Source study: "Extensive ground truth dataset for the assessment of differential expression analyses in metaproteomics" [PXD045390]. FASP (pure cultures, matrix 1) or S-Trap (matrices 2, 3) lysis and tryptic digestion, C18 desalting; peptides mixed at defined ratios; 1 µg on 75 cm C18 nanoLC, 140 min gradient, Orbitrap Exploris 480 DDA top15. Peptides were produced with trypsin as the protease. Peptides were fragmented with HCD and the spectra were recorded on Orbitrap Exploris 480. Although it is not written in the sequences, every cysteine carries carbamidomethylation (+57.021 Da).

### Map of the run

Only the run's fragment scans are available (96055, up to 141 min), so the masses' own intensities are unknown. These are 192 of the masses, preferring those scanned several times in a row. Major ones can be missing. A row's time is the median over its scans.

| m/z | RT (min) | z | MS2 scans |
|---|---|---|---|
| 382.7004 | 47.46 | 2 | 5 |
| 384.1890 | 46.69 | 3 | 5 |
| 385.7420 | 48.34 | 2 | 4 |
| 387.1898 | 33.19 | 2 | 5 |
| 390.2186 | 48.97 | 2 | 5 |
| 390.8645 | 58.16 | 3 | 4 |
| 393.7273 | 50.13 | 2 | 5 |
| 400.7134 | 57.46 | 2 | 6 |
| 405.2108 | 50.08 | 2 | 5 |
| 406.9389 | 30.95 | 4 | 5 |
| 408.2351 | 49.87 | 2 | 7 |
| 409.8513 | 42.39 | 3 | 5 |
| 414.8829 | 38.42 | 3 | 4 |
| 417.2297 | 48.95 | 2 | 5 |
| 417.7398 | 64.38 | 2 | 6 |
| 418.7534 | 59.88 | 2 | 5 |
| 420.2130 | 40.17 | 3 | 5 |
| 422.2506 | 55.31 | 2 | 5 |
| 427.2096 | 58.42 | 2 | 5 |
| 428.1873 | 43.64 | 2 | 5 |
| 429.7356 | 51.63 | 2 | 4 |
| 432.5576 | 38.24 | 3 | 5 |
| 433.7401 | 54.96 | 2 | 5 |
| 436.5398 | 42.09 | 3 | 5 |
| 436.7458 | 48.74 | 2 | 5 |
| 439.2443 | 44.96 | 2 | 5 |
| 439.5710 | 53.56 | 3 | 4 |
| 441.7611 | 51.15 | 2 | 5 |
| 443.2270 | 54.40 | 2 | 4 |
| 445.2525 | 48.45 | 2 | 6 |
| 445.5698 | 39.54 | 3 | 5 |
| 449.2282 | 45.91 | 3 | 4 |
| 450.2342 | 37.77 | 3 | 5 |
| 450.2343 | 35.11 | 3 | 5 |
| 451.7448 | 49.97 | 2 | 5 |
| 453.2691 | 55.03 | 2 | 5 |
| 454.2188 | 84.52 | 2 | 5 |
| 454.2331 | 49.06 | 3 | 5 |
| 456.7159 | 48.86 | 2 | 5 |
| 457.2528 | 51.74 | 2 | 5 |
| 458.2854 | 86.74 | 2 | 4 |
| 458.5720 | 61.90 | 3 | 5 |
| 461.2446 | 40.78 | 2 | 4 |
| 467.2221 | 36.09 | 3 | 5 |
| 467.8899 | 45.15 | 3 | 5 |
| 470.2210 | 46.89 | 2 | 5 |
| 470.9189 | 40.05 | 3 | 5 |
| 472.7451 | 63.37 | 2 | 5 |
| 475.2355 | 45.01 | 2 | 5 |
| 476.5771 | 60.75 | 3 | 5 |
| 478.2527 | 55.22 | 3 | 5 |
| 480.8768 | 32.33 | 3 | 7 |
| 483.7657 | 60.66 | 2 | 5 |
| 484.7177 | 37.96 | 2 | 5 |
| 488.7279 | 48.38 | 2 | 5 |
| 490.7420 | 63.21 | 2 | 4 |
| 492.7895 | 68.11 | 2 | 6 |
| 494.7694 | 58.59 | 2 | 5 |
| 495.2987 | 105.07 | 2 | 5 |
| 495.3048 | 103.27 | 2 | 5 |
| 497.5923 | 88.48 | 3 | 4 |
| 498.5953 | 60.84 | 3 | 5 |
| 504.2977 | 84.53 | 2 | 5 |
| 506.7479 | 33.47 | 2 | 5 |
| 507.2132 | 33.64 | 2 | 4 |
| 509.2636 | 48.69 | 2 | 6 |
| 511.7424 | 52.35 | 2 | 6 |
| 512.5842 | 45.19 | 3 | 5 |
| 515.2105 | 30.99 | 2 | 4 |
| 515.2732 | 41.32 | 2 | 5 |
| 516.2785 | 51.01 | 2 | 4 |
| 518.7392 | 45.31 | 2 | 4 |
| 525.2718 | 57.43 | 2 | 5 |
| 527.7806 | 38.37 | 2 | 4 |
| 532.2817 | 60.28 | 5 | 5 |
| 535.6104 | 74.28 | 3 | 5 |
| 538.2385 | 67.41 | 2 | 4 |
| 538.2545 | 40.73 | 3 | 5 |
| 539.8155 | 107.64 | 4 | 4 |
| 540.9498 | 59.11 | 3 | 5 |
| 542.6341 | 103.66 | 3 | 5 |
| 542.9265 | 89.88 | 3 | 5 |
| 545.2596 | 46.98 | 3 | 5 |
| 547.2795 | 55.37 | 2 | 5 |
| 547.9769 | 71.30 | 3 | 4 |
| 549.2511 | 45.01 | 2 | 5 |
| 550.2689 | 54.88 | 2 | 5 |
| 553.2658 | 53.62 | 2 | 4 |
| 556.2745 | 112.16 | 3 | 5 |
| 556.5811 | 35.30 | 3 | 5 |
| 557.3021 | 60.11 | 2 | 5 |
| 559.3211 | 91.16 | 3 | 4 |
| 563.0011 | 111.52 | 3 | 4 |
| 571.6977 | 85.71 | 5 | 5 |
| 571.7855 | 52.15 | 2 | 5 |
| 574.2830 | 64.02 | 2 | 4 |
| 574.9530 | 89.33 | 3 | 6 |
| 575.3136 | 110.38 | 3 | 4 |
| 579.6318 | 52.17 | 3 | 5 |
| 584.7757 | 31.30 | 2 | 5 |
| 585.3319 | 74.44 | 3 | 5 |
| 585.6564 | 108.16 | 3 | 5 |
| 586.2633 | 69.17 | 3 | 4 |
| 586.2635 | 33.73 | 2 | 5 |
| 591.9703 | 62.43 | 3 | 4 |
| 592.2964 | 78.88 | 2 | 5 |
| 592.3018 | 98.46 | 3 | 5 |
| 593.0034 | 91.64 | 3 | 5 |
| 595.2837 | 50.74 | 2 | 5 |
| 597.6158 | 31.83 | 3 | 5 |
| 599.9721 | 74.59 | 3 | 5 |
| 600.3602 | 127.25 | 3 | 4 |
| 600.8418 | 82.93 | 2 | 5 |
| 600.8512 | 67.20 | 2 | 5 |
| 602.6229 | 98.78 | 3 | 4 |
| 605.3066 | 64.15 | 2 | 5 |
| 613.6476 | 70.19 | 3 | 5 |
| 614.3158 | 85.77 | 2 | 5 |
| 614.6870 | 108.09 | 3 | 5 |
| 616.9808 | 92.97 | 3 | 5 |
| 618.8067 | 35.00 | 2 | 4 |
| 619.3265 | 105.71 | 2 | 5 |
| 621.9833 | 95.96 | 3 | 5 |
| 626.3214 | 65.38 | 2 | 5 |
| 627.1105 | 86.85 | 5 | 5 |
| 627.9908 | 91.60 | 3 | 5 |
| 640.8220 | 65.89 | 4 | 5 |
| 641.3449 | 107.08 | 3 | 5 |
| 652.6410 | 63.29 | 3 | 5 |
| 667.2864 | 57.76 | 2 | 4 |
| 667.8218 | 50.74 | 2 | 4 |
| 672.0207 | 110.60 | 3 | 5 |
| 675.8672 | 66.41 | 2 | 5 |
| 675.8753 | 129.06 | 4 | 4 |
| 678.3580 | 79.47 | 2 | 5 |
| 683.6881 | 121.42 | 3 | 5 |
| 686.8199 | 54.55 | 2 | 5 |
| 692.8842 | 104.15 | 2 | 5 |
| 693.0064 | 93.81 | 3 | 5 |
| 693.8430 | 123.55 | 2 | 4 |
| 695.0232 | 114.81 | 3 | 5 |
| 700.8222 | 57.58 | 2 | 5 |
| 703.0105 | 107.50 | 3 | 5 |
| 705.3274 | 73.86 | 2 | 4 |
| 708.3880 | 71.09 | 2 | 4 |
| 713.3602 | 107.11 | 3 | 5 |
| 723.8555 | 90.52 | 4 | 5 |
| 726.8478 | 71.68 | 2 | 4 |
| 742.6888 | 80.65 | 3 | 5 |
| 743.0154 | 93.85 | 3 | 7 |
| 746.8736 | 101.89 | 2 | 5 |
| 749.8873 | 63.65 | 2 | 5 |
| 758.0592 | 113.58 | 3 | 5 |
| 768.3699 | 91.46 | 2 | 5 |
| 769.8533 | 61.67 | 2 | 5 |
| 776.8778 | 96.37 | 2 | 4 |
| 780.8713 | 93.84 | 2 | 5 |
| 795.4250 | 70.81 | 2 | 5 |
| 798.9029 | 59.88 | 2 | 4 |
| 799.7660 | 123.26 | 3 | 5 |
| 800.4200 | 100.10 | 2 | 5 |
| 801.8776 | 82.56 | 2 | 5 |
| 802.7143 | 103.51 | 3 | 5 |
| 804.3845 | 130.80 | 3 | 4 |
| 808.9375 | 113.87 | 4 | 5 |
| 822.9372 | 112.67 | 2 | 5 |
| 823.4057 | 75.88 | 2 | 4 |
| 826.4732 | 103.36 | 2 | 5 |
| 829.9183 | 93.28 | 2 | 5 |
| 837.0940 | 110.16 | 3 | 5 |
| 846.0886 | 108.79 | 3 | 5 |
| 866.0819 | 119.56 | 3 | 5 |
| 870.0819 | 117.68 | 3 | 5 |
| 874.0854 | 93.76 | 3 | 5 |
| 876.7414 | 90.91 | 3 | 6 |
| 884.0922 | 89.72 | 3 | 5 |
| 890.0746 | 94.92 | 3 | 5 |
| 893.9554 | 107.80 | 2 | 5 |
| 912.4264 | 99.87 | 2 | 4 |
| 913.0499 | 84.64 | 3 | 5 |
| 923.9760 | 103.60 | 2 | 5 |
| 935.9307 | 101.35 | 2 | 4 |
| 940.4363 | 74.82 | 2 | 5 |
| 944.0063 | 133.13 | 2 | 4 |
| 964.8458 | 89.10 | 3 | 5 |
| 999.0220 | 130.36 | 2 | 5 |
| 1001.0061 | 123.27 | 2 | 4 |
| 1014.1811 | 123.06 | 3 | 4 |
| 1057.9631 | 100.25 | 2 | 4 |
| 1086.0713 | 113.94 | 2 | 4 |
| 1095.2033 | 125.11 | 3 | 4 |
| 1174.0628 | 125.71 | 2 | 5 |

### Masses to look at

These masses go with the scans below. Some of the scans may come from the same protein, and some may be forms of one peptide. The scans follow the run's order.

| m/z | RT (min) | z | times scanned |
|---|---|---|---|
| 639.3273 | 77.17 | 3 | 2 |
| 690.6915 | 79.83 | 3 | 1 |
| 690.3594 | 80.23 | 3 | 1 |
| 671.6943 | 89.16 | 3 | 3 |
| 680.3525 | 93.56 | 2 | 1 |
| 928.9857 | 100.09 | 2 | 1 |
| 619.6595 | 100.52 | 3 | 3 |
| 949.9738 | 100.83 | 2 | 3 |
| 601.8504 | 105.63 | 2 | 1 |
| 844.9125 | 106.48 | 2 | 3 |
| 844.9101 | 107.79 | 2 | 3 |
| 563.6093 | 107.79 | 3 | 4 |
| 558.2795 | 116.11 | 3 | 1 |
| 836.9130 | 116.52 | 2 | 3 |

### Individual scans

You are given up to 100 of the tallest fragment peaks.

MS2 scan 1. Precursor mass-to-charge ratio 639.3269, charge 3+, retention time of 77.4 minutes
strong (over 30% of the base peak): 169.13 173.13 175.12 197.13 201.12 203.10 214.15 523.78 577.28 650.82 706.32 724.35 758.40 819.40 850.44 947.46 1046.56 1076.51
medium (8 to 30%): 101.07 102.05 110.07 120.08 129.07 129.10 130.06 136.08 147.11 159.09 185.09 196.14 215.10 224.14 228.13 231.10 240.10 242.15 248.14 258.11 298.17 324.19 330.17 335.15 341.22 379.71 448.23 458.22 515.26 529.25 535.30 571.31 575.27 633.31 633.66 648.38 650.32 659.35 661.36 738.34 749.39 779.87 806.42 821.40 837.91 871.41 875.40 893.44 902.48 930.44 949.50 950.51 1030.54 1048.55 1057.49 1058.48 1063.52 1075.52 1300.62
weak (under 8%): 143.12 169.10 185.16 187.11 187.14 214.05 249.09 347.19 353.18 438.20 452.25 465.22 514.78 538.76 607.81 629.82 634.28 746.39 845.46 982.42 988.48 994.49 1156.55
Sequences that fit:
- QIVQFPQSIHYSSPER (confidence 99%)
From: Polysaccharide polymerisation protein (pssK, Q1MD42, Rhizobium johnstonii)
Assignments:
175.12 y_1 +R
575.27 y_5
738.34 y_6 +Y
875.40 y_7 +H
438.20 y_7²⁺
988.48 y_8 +I
1075.52 y_9 +S
1300.62 y_11 +PQ
650.82 y_11²⁺
724.35 y_12²⁺ +F
837.91 y_14²⁺ +VQ
242.15 b_2 +QI
341.22 b_3 +V
1057.49 y_9-H2O
1058.48 y_9-NH3
529.25 y_9-H2O²⁺
779.87 y_13-NH3²⁺
224.14 b_2-H2O
324.19 b_3-NH3
452.25 b_4-NH3
101.07 a_1
214.15 a_2
633.31 parent-H2O³⁺
633.66 parent-NH3³⁺
102.05 immonium E
110.07 immonium H
120.08 immonium F
136.08 immonium Y
Likely co-fragmented peptide: SLEQLEEICR/2 at m/z 638.82, with b_2 201.12, b_3 330.17, y_2 335.15, y_3 448.23, b_4 458.22, b_5 571.31, y_4 577.28, y_5 706.32, y_6 819.40, y_7 947.46, y_8 1076.51

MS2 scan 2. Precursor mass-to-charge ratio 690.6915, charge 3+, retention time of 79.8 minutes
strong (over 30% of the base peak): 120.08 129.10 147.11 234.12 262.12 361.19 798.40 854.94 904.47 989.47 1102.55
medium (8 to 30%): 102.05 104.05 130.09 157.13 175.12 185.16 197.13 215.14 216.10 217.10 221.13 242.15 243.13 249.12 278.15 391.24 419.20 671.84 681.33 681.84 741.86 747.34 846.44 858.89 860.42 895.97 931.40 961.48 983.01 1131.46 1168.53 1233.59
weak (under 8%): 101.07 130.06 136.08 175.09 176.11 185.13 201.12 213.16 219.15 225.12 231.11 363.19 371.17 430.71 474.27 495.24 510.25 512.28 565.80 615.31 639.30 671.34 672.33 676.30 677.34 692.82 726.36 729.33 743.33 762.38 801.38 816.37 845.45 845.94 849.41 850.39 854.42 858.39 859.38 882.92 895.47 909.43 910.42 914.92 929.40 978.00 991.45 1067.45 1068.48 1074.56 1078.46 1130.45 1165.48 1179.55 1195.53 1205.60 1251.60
Sequences that fit:
- NFVLLVRDEESKEFSEK isolated at M+1 (confidence 99%)
From: Polysaccharide polymerisation protein (pssK, Q1MD42, Rhizobium johnstonii)
Assignments:
147.11 y_1 +K
363.19 y_3 +SE
510.25 y_4 +F
639.30 y_5 +E
854.42 y_7 +SK
741.86 y_12²⁺
798.40 y_13²⁺ +L
854.94 y_14²⁺ +L
904.47 y_15²⁺ +V
978.00 y_16²⁺ +F
262.12 b_2 +NF
361.19 b_3 +V
474.27 b_4 +L
129.10 y_1-H2O
130.09 y_1-NH3
419.20 y_7-NH3²⁺
845.94 y_14-H2O²⁺
895.47 y_15-H2O²⁺
234.12 a_2
185.16 int(VL-CO)
213.16 int(VL)
102.05 immonium E
120.08 immonium F
846.44 y_14-H2O²⁺ 13C
895.97 y_15-H2O²⁺ 13C

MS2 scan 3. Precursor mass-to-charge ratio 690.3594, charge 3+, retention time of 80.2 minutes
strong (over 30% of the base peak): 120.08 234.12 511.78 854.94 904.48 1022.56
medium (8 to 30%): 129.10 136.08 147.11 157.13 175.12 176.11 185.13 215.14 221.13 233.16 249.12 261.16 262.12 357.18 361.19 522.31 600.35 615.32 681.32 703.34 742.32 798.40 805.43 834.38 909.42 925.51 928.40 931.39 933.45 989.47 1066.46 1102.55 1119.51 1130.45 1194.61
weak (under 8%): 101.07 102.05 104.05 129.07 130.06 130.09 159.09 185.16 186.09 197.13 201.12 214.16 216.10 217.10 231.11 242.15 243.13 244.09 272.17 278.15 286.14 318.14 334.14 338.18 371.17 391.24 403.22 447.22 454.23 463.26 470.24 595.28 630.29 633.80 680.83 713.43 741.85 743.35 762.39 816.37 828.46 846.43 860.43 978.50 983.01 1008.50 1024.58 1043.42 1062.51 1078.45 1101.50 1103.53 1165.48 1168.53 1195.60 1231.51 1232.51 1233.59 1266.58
Sequences that fit:
- NFVLLVRDEESKEFSEK (confidence 90%)
From: Polysaccharide polymerisation protein (pssK, Q1MD42, Rhizobium johnstonii)
Assignments:
147.11 y_1 +K
741.85 y_12²⁺
798.40 y_13²⁺ +L
854.94 y_14²⁺ +L
904.48 y_15²⁺ +V
262.12 b_2 +NF
361.19 b_3 +V
129.10 y_1-H2O
130.09 y_1-NH3
846.43 y_14-NH3²⁺
234.12 a_2
102.05 immonium E
120.08 immonium F
Likely co-fragmented peptide: LAGDPPDISLQPR/2 at m/z 689.87, with y_1 175.12, b_2 185.13, b_3 242.15, y_2 272.17, b_4 357.18, b_5 454.23, y_6 713.43, y_7 828.46, y_8 925.51, y_9 1022.56, y_11 1194.61

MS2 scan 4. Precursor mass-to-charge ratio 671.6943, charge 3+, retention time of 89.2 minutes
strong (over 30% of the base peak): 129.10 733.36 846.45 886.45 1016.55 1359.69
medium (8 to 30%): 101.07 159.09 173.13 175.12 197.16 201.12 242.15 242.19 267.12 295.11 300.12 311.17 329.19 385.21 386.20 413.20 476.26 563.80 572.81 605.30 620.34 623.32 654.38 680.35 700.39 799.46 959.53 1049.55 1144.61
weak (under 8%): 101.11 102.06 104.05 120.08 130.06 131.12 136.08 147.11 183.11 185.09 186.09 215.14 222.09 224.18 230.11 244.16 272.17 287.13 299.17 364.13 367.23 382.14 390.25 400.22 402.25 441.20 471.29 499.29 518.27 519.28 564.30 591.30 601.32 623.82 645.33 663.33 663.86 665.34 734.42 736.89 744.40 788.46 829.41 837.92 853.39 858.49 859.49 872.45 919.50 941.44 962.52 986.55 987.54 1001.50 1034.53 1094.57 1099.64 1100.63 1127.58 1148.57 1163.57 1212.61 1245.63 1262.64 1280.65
Sequences that fit:
- KIPSDIPVEDWITESKR (confidence 99%)
From: Polysaccharide polymerisation protein (pssK, Q1MD42, Rhizobium johnstonii)
Assignments:
175.12 y_1 +R
390.25 y_3 +SK
519.28 y_4 +E
620.34 y_5 +T
919.50 y_7 +WI
1034.53 y_8 +D
1163.57 y_9 +E
1262.64 y_10 +V
1359.69 y_11 +P
680.35 y_11²⁺
736.89 y_12²⁺ +I
837.92 y_14²⁺ +SD
886.45 y_15²⁺ +P
591.30 y_15³⁺
242.19 b_2 +KI
654.38 b_6
1094.57 b_10
1280.65 b_11 +W
829.41 y_14-NH3²⁺
224.18 b_2-H2O
962.52 b_9-NH3
101.11 a_1
300.12 int(PSD)
413.20 int(IPSD)
441.20 int(PVED)
102.06 immonium E
159.09 immonium W
Likely co-fragmented peptide: MYSYVVDELPK/2 at m/z 672.33, with y_1 147.11, y_2 244.16, b_2 295.11, b_3 382.14, y_5 601.32, y_6 700.39, y_7 799.46, y_9 1049.55, y_10 1212.61

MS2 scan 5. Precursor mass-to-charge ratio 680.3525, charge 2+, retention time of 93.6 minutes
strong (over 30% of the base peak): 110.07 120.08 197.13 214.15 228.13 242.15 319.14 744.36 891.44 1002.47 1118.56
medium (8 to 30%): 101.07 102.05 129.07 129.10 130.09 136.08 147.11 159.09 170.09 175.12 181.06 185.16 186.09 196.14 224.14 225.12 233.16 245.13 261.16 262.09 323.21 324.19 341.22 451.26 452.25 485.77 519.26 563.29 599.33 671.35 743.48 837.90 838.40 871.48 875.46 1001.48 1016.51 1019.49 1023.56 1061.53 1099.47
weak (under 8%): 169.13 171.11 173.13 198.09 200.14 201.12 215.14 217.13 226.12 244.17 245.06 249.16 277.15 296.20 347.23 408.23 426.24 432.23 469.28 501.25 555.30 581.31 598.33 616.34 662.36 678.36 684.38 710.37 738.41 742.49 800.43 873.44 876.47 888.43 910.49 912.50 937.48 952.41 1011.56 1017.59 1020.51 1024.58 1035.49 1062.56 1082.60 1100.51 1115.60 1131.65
Compared with scan 1, this peptide measures about 556.27 Da lighter. The peaks in common include that scan's b_2 and b_3. Moved by the same mass: scan 1's y_9 to 519.26 (y_4 here), y_11 to 744.36 (y_6 here).
Sequences that fit:
- QIVQFPQSIHY (confidence 99%)
From: Polysaccharide polymerisation protein (pssK, Q1MD42, Rhizobium johnstonii)
Assignments:
319.14 y_2 +HY
432.23 y_3 +I
519.26 y_4 +S
744.36 y_6 +PQ
891.44 y_7 +F
1019.49 y_8 +Q
1118.56 y_9 +V
242.15 b_2 +QI
341.22 b_3 +V
469.28 b_4 +Q
616.34 b_5 +F
501.25 y_4-H2O
1001.48 y_8-H2O
1002.47 y_8-NH3
224.14 b_2-H2O
225.12 b_2-NH3
323.21 b_3-H2O
324.19 b_3-NH3
451.26 b_4-H2O
452.25 b_4-NH3
598.33 b_5-H2O
1023.56 b_9-H2O
101.07 a_1
214.15 a_2
671.35 parent-H2O²⁺
173.13 int(SI-CO)
200.14 int(VQ-CO)
201.12 int(SI)
217.13 int(FP-CO)
226.12 int(PQ)
228.13 int(VQ)
245.13 int(FP)
563.29 int(PQSIH)
110.07 immonium H
120.08 immonium F
136.08 immonium Y

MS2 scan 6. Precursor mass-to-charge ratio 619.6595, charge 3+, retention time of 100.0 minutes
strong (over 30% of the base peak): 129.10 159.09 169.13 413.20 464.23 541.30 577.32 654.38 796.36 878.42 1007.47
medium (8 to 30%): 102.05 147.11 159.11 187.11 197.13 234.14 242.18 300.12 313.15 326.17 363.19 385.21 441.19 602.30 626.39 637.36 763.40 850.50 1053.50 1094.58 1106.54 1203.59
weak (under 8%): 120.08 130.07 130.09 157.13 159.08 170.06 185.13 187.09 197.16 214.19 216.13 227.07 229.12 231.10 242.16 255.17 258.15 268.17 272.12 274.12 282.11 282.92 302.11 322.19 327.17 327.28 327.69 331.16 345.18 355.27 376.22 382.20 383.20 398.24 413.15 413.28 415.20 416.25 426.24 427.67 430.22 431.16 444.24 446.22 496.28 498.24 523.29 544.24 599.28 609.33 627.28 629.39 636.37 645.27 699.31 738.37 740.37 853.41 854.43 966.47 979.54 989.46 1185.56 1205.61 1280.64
Against scan 4, the neutral mass is about 156.10 Da lighter. Shared peaks include scan 4's b_2, b_6, b_10 and b_11. Moved by the same mass: that scan's y_3 to 234.14 (y_2 here), y_4 to 363.19 (y_3 here), y_5 to 464.23 (y_4 here), y_7 to 763.40 (y_6 here), y_8 to 878.42 (y_7 here).
Sequences that fit:
- KIPSDIPVEDWITESK (confidence 99%)
From: Polysaccharide polymerisation protein (pssK, Q1MD42, Rhizobium johnstonii)
Assignments:
147.11 y_1 +K
234.14 y_2 +S
363.19 y_3 +E
464.23 y_4 +T
577.32 y_5 +I
763.40 y_6 +W
382.20 y_6²⁺
878.42 y_7 +D
1007.47 y_8 +E
1106.54 y_9 +V
1203.59 y_10 +P
602.30 y_10²⁺
242.18 b_2 +KI
541.30 b_5 +PSD
654.38 b_6 +I
327.69 b_6²⁺
376.22 b_7²⁺ +P
850.50 b_8 +V
979.54 b_9 +E
1094.58 b_10 +D
1280.64 b_11 +W
129.10 y_1-H2O
130.09 y_1-NH3
216.13 y_2-H2O
345.18 y_3-H2O
446.22 y_4-H2O
989.46 y_8-H2O
523.29 b_5-H2O
636.37 b_6-H2O
637.36 b_6-NH3
214.19 a_2
626.39 a_6
169.13 int(PV-CO)
197.13 int(PV)
229.12 int(DI)
231.10 int(TE)
274.12 int(DW-CO)
282.11 int(PSD-H2O)
300.12 int(PSD)
302.11 int(DW)
326.17 int(DIP)
413.20 int(IPSD)
415.20 int(DWI)
431.16 int(EDW)
441.19 int(PVED)
544.24 int(EDWI)
627.28 int(PVEDW)
102.05 immonium E
159.09 immonium W
Likely co-fragmented peptide: SVSGLPFDDFR/2 at m/z 620.30, with b_2 187.11, y_2 322.19, b_4 331.16, b_5 444.24, y_5 699.31, y_6 796.36, y_8 966.47, y_9 1053.50

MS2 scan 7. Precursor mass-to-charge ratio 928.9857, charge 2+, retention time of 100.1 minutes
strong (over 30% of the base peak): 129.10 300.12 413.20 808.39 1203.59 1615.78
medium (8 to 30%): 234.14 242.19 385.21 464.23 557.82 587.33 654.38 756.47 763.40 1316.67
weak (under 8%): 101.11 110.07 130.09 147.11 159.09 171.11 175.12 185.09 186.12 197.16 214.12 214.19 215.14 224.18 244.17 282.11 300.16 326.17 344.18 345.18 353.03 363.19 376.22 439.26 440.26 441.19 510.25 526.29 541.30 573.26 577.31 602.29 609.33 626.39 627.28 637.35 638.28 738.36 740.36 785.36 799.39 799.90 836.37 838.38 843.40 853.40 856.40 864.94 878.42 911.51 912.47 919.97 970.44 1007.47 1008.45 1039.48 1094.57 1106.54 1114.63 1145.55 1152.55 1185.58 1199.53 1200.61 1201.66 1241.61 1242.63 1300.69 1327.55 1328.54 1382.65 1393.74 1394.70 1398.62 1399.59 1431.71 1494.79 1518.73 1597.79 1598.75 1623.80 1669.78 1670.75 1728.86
The same neutral mass as scan 6, in a different charge state and at about the same time. Recurring here: scan 6's y_4, y_5, y_6, y_7, y_8, y_9, y_10 and y_10²⁺.
Sequences that fit:
- KIPSDIPVEDWITESK (confidence 99%)
From: Polysaccharide polymerisation protein (pssK, Q1MD42, Rhizobium johnstonii)
Assignments:
147.11 y_1 +K
234.14 y_2 +S
363.19 y_3 +E
464.23 y_4 +T
577.31 y_5 +I
763.40 y_6 +W
878.42 y_7 +D
1007.47 y_8 +E
1106.54 y_9 +V
1203.59 y_10 +P
602.29 y_10²⁺
1316.67 y_11 +I
1431.71 y_12 +D
1518.73 y_13 +S
1615.78 y_14 +P
808.39 y_14²⁺
1728.86 y_15 +I
864.94 y_15²⁺
242.19 b_2 +KI
541.30 b_5 +PSD
654.38 b_6 +I
1094.57 b_10
1393.74 b_12 +WI
1494.79 b_13 +T
1623.80 b_14 +E
129.10 y_1-H2O
130.09 y_1-NH3
345.18 y_3-H2O
1185.58 y_10-H2O
1597.79 y_14-H2O
1598.75 y_14-NH3
799.39 y_14-H2O²⁺
224.18 b_2-H2O
637.35 b_6-NH3
101.11 a_1
214.19 a_2
626.39 a_6
919.97 parent-H2O²⁺
185.09 int(PS)
215.14 int(IT)
282.11 int(PSD-H2O)
300.12 int(PSD)
326.17 int(DIP)
344.18 int(ITE)
413.20 int(IPSD)
439.26 int(IPVE)
609.33 int(PSDIPV)
740.36 int(PVEDWI)
159.09 immonium W

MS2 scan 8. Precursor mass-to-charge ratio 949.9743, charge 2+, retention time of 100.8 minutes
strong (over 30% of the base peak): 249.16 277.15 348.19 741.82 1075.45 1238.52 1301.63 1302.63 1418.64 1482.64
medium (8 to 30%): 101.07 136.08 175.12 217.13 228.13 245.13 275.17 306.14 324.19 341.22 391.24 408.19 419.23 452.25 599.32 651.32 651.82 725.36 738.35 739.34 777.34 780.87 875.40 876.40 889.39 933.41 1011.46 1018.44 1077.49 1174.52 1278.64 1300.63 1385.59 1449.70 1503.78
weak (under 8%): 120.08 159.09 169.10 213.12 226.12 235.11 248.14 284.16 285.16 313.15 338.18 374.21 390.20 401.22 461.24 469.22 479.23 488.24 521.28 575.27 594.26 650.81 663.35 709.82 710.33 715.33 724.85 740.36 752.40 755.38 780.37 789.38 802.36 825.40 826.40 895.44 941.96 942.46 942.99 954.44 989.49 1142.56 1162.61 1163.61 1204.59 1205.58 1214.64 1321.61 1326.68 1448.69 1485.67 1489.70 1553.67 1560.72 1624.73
Against scan 1, the neutral mass is about 17.02 Da lighter. Shared peaks include that scan's y_1, y_5, y_6, y_7, y_11 and y_11²⁺. Moved by the same mass: scan 1's b_3 to 324.19.
Sequences that fit:
- (pyro)-QIVQFPQSIHYSSPER (confidence 90%)
From: Polysaccharide polymerisation protein (pssK, Q1MD42, Rhizobium johnstonii)
Assignments:
175.12 y_1 +R
401.22 y_3 +PE
488.24 y_4 +S
575.27 y_5 +S
738.35 y_6 +Y
875.40 y_7 +H
1300.63 y_11
650.81 y_11²⁺
324.19 b_3 +(pyro)-QIV
452.25 b_4 +Q
599.32 b_5 +F
789.38 b_14-H2O²⁺
101.07 immonium Q
120.08 immonium F
136.08 immonium Y
Likely co-fragmented peptide: LYAAPFYGESSM(ox)VMYR/2 at m/z 950.93, with b_2 277.15, y_2 338.18, b_3 348.19, b_4 419.23, y_3 469.22, b_6 663.35, y_6 802.36, y_7 889.39, y_8 1018.44, y_9 1075.45, y_10 1238.52, y_11 1385.59, y_12 1482.64, y_13 1553.67

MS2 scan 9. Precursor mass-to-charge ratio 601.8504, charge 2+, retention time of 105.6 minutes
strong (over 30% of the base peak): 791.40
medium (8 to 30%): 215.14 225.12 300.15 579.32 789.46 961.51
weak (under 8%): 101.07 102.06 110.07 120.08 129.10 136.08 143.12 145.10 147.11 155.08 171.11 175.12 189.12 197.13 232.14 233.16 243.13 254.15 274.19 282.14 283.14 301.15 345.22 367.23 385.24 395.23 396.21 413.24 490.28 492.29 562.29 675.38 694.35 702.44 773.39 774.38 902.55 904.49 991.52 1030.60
Sequences that fit:
- ATQISVLAMLR (confidence 45%)
- ATQLSVLAMLR (confidence 45%)
Leucine and isoleucine cannot be told apart here.
From: Polysaccharide polymerisation protein (pssK, Q1MD42, Rhizobium johnstonii)
Assignments under the best match:
175.12 y_1 +R
490.28 y_4 +AML
702.44 y_6 +VL
789.46 y_7 +S
902.55 y_8 +I
1030.60 y_9 +Q
301.15 b_3 +ATQ
155.08 b_2-H2O
283.14 b_3-H2O
145.10 a_2
101.07 immonium Q
Likely co-fragmented peptide: ELGLPDSFIGR/2 at m/z 602.32, with y_2 232.14, b_2 243.13, b_3 300.15, y_3 345.22, b_4 413.24, y_4 492.29, y_5 579.32, y_6 694.35, y_7 791.40, y_8 904.49, y_9 961.51

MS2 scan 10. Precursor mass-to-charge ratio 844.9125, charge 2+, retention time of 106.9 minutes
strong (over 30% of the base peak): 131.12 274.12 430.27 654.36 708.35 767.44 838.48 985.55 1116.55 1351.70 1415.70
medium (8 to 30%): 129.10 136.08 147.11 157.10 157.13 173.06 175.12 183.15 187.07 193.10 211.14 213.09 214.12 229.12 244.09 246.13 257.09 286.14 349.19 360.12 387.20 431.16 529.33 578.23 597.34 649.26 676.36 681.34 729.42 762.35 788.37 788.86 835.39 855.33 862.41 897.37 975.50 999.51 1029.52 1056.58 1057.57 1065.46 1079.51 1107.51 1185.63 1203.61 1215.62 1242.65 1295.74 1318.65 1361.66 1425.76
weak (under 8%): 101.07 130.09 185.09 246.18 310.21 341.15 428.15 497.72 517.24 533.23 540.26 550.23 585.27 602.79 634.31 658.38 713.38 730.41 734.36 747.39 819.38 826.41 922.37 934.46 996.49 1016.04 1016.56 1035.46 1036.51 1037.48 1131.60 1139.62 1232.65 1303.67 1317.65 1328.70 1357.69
Sequences that fit:
- LCPDM(ox)AFAIGPLPDR (confidence 99%)
From: Polysaccharide polymerisation protein (pssK, Q1MD42, Rhizobium johnstonii)
Assignments:
175.12 y_1 +R
387.20 y_3 +PD
597.34 y_5 +PL
654.36 y_6 +G
767.44 y_7 +I
838.48 y_8 +A
985.55 y_9 +F
1056.58 y_10 +A
1203.61 y_11 +M(ox)
1318.65 y_12 +D
1415.70 y_13 +P
708.35 y_13²⁺
788.37 y_14²⁺ +C
274.12 b_2 +LC
922.37 b_8
1035.46 b_9 +I
1139.62 y_11-CH4SO
1351.70 y_13-CH4SO
676.36 y_13-CH4SO²⁺
246.13 a_2
360.12 int(PDM(ox))
431.16 int(PDM(ox)A)
578.23 int(PDM(ox)AF)
649.26 int(PDM(ox)AFA)

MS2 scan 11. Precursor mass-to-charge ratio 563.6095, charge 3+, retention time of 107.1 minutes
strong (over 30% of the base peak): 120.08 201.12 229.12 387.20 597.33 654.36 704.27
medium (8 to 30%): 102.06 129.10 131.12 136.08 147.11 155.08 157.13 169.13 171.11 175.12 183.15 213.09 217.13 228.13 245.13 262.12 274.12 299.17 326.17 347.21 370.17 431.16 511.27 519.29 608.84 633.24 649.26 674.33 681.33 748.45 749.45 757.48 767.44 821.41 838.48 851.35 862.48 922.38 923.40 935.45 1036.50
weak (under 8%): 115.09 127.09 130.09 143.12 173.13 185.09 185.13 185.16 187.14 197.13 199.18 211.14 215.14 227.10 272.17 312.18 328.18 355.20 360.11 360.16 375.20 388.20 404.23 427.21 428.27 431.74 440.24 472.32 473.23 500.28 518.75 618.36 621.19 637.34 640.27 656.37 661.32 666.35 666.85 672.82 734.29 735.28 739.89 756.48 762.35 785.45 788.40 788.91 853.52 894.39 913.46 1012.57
The same neutral mass as scan 10, at another charge and at about the same time. Shared peaks include scan 10's b_2, b_8, y_1, y_3, y_5, y_6, y_7 and y_8.
Sequences that fit:
- LCPDM(ox)AFAIGPLPDR (confidence 99%)
From: Polysaccharide polymerisation protein (pssK, Q1MD42, Rhizobium johnstonii)
Assignments:
175.12 y_1 +R
387.20 y_3 +PD
500.28 y_4 +L
597.33 y_5 +P
299.17 y_5²⁺
654.36 y_6 +G
767.44 y_7 +I
838.48 y_8 +A
274.12 b_2 +LC
633.24 b_5 +PDM(ox)
704.27 b_6 +A
851.35 b_7 +F
922.38 b_8 +A
370.17 y_3-NH3
637.34 y_6-NH3
640.27 b_6-CH4SO
894.39 a_8
326.17 int(LPD)
431.16 int(PDM(ox)A)
649.26 int(PDM(ox)AFA)
120.08 immonium F
Likely co-fragmented peptide: DLVPDLTNFYAQHR/3 at m/z 563.62, with b_2 229.12, y_2 312.18, y_3 440.24, y_4 511.27, y_5 674.33, y_6 821.41, y_7 935.45, y_8 1036.50

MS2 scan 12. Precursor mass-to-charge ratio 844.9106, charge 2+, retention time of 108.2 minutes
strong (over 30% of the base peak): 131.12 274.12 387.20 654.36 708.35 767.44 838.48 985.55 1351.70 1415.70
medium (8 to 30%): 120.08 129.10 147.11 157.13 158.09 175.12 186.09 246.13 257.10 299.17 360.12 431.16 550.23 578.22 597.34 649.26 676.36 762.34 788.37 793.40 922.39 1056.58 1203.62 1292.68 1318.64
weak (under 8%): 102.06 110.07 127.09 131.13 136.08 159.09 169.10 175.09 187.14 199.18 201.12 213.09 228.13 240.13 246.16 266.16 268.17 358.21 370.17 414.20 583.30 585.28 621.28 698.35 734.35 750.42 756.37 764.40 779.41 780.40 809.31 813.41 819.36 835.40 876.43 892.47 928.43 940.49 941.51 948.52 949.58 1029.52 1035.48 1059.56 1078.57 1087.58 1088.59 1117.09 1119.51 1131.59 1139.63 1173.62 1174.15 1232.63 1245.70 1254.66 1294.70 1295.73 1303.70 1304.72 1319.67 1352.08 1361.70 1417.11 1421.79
Same neutral mass as scan 11, in a different charge state. Shared peaks include that scan's b_2, b_8, y_1, y_3, y_5, y_6, y_7 and y_8.
Sequences that fit:
- LCPDM(ox)AFAIGPLPDR (confidence 99%)
From: Polysaccharide polymerisation protein (pssK, Q1MD42, Rhizobium johnstonii)
Assignments:
175.12 y_1 +R
387.20 y_3 +PD
597.34 y_5 +PL
654.36 y_6 +G
767.44 y_7 +I
838.48 y_8 +A
985.55 y_9 +F
1056.58 y_10 +A
1203.62 y_11 +M(ox)
1318.64 y_12 +D
1415.70 y_13 +P
708.35 y_13²⁺
788.37 y_14²⁺ +C
274.12 b_2 +LC
922.39 b_8
158.09 y_1-NH3
370.17 y_3-NH3
750.42 y_7-NH3
1139.63 y_11-CH4SO
1351.70 y_13-CH4SO
756.37 y_14-CH4SO²⁺
246.13 a_2
213.09 int(PD)
268.17 int(IGP)
360.12 int(PDM(ox))
431.16 int(PDM(ox)A)
578.22 int(PDM(ox)AF)
649.26 int(PDM(ox)AFA)
120.08 immonium F
Likely co-fragmented peptide: NAIDLGEFIHKPVGFVGYGGVGGAR/3 at m/z 844.11, with b_2 186.09, y_2 246.16, b_3 299.17, b_4 414.20, y_9 793.40, y_10 892.47, y_14 1292.68

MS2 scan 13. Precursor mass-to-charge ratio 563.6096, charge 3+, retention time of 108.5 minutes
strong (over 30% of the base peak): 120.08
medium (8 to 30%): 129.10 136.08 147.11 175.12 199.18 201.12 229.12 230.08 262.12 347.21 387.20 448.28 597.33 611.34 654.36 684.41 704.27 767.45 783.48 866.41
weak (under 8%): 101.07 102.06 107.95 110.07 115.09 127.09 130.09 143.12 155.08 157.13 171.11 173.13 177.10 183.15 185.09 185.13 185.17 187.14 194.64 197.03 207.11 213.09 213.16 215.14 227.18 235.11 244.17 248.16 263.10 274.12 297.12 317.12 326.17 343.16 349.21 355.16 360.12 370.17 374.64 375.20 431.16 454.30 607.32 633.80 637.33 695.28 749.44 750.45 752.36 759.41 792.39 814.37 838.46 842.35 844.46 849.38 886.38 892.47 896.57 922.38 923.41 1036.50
Same precursor as scan 11. The peaks in common include scan 11's b_6, b_8, y_1, y_3, y_5, y_6, y_7 and y_8.
Sequences that fit:
- LCPDM(ox)AFAIGPLPDR (confidence 99%)
From: Polysaccharide polymerisation protein (pssK, Q1MD42, Rhizobium johnstonii)
Assignments:
175.12 y_1 +R
387.20 y_3 +PD
597.33 y_5 +PL
654.36 y_6 +G
767.45 y_7 +I
838.46 y_8 +A
274.12 b_2 +LC
704.27 b_6
922.38 b_8 +FA
370.17 y_3-NH3
637.33 y_6-NH3
749.44 y_7-H2O
360.12 int(PDM(ox))
431.16 int(PDM(ox)A)
120.08 immonium F

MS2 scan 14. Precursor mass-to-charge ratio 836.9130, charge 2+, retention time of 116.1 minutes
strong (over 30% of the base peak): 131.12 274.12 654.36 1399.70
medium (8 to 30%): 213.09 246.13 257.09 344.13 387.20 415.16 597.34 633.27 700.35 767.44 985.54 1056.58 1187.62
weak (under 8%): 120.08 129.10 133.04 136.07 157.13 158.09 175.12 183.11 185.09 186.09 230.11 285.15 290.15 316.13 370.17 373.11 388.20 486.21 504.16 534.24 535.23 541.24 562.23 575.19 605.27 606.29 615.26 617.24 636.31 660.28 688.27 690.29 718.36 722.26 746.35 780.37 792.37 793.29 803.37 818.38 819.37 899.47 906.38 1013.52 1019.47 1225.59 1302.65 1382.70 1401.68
Against scan 12, the neutral mass is about 16.00 Da lighter. The peaks in common include scan 12's b_2, y_1, y_3, y_5, y_6, y_7, y_9 and y_10. Moved by the same mass, divided by the ion's charge: scan 12's b_8 to 906.38, y_11 to 1187.62, y_12 to 1302.65, y_13 to 1399.70, y_13²⁺ to 700.35.
Sequences that fit:
- LCPDMAFAIGPLPDR (confidence 99%)
From: Polysaccharide polymerisation protein (pssK, Q1MD42, Rhizobium johnstonii)
Assignments:
175.12 y_1 +R
290.15 y_2 +D
387.20 y_3 +P
597.34 y_5 +PL
654.36 y_6 +G
767.44 y_7 +I
985.54 y_9 +FA
1056.58 y_10 +A
1187.62 y_11 +M
1302.65 y_12 +D
1399.70 y_13 +P
700.35 y_13²⁺
780.37 y_14²⁺ +C
274.12 b_2 +LC
617.24 b_5 +PDM
906.38 b_8 +AFA
1019.47 b_9 +I
158.09 y_1-NH3
370.17 y_3-NH3
246.13 a_2
185.09 int(PD-CO)
213.09 int(PD)
344.13 int(PDM)
373.11 int(CPD)
415.16 int(PDMA)
504.16 int(CPDM)
562.23 int(PDMAF)
633.27 int(PDMAFA)
120.08 immonium F
133.04 immonium C(cam)

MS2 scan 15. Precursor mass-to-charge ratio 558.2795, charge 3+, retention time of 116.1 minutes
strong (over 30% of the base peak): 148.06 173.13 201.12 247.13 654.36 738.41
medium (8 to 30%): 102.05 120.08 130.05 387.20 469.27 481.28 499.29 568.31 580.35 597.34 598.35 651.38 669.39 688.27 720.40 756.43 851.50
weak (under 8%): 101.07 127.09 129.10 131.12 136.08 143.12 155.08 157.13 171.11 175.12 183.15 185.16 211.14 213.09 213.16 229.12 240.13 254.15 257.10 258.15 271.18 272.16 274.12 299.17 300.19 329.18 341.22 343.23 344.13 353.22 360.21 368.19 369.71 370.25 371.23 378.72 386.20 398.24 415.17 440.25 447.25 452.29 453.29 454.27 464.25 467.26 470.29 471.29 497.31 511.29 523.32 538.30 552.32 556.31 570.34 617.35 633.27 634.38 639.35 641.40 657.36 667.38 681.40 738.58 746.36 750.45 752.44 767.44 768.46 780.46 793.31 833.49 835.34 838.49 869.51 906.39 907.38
The same neutral mass as scan 14, at another charge and at about the same time. The peaks in common include that scan's b_2, b_8, y_1, y_3, y_5, y_6 and y_7.
Sequences that fit:
- LCPDMAFAIGPLPDR (confidence 99%)
From: Polysaccharide polymerisation protein (pssK, Q1MD42, Rhizobium johnstonii)
Assignments:
175.12 y_1 +R
387.20 y_3 +PD
597.34 y_5 +PL
299.17 y_5²⁺
654.36 y_6 +G
767.44 y_7 +I
838.49 y_8 +A
274.12 b_2 +LC
688.27 b_6
835.34 b_7 +F
906.39 b_8 +A
120.08 immonium F
Likely co-fragmented peptide: TVGAGIVASIVE/2 at m/z 558.32, with y_1 148.06, b_2 201.12, y_2 247.13, b_3 258.15, b_4 329.18, y_3 360.21, b_5 386.20, y_4 447.25, b_6 499.29, y_6 617.35, b_8 669.39, b_9 756.43, b_10 869.51

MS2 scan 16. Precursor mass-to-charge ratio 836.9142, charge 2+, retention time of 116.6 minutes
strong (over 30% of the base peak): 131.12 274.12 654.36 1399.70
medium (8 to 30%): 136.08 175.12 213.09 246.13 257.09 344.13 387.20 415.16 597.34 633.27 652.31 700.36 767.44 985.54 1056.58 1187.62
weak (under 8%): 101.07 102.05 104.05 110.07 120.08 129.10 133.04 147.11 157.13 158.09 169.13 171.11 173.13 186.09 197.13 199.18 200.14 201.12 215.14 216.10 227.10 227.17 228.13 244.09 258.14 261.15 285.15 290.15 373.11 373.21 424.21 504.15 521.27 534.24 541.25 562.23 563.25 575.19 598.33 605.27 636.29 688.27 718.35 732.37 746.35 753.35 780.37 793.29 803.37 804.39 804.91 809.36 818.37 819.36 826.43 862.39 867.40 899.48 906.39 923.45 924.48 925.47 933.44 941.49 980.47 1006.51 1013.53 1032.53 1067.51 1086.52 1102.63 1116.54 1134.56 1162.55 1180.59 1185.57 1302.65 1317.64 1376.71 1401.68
Same precursor as scan 14 and at about the same time. Shared peaks include that scan's y_7, y_9, y_10, y_11, y_12, y_13, y_13²⁺ and y_14²⁺.
Sequences that fit:
- LCPDMAFAIGPLPDR (confidence 99%)
From: Polysaccharide polymerisation protein (pssK, Q1MD42, Rhizobium johnstonii)
Assignments:
175.12 y_1 +R
290.15 y_2 +D
387.20 y_3 +P
597.34 y_5 +PL
654.36 y_6 +G
767.44 y_7 +I
985.54 y_9 +FA
1056.58 y_10 +A
1187.62 y_11 +M
1302.65 y_12 +D
1399.70 y_13 +P
700.36 y_13²⁺
780.37 y_14²⁺ +C
274.12 b_2 +LC
906.39 b_8
158.09 y_1-NH3
246.13 a_2
171.11 int(IG)
213.09 int(PD)
344.13 int(PDM)
373.11 int(CPD)
415.16 int(PDMA)
504.15 int(CPDM)
633.27 int(PDMAFA)
104.05 immonium M
120.08 immonium F
133.04 immonium C(cam)

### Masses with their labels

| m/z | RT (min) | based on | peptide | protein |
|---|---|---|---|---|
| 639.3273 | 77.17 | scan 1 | QIVQFPQSIHYSSPER | pssK |
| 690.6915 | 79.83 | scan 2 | NFVLLVRDEESKEFSEK isolated at M+1 | pssK |
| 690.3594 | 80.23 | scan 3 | NFVLLVRDEESKEFSEK | pssK |
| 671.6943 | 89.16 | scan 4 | KIPSDIPVEDWITESKR | pssK |
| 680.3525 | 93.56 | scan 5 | QIVQFPQSIHY | pssK |
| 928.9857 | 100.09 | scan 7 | KIPSDIPVEDWITESK | pssK |
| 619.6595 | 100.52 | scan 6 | KIPSDIPVEDWITESK | pssK |
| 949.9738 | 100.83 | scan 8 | (pyro)-QIVQFPQSIHYSSPER | pssK |
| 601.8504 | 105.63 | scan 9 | ATQISVLAMLR (I or L uncertain) | pssK |
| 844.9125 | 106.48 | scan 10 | LCPDM(ox)AFAIGPLPDR | pssK |
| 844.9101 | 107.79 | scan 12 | LCPDM(ox)AFAIGPLPDR | pssK |
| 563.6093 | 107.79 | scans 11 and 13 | LCPDM(ox)AFAIGPLPDR | pssK |
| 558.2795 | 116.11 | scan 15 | LCPDMAFAIGPLPDR | pssK |
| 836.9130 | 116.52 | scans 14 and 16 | LCPDMAFAIGPLPDR | pssK |

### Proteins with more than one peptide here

- Scans 1, 2, 3, 4, 5, 6, 7, 8, 9, 10, 11, 12, 13, 14, 15 and 16: 7 peptides of Polysaccharide polymerisation protein (pssK, Q1MD42, Rhizobium johnstonii). These scans cover residues 116-131, 144-160, 168-193 and 205-221 of its 334 residues.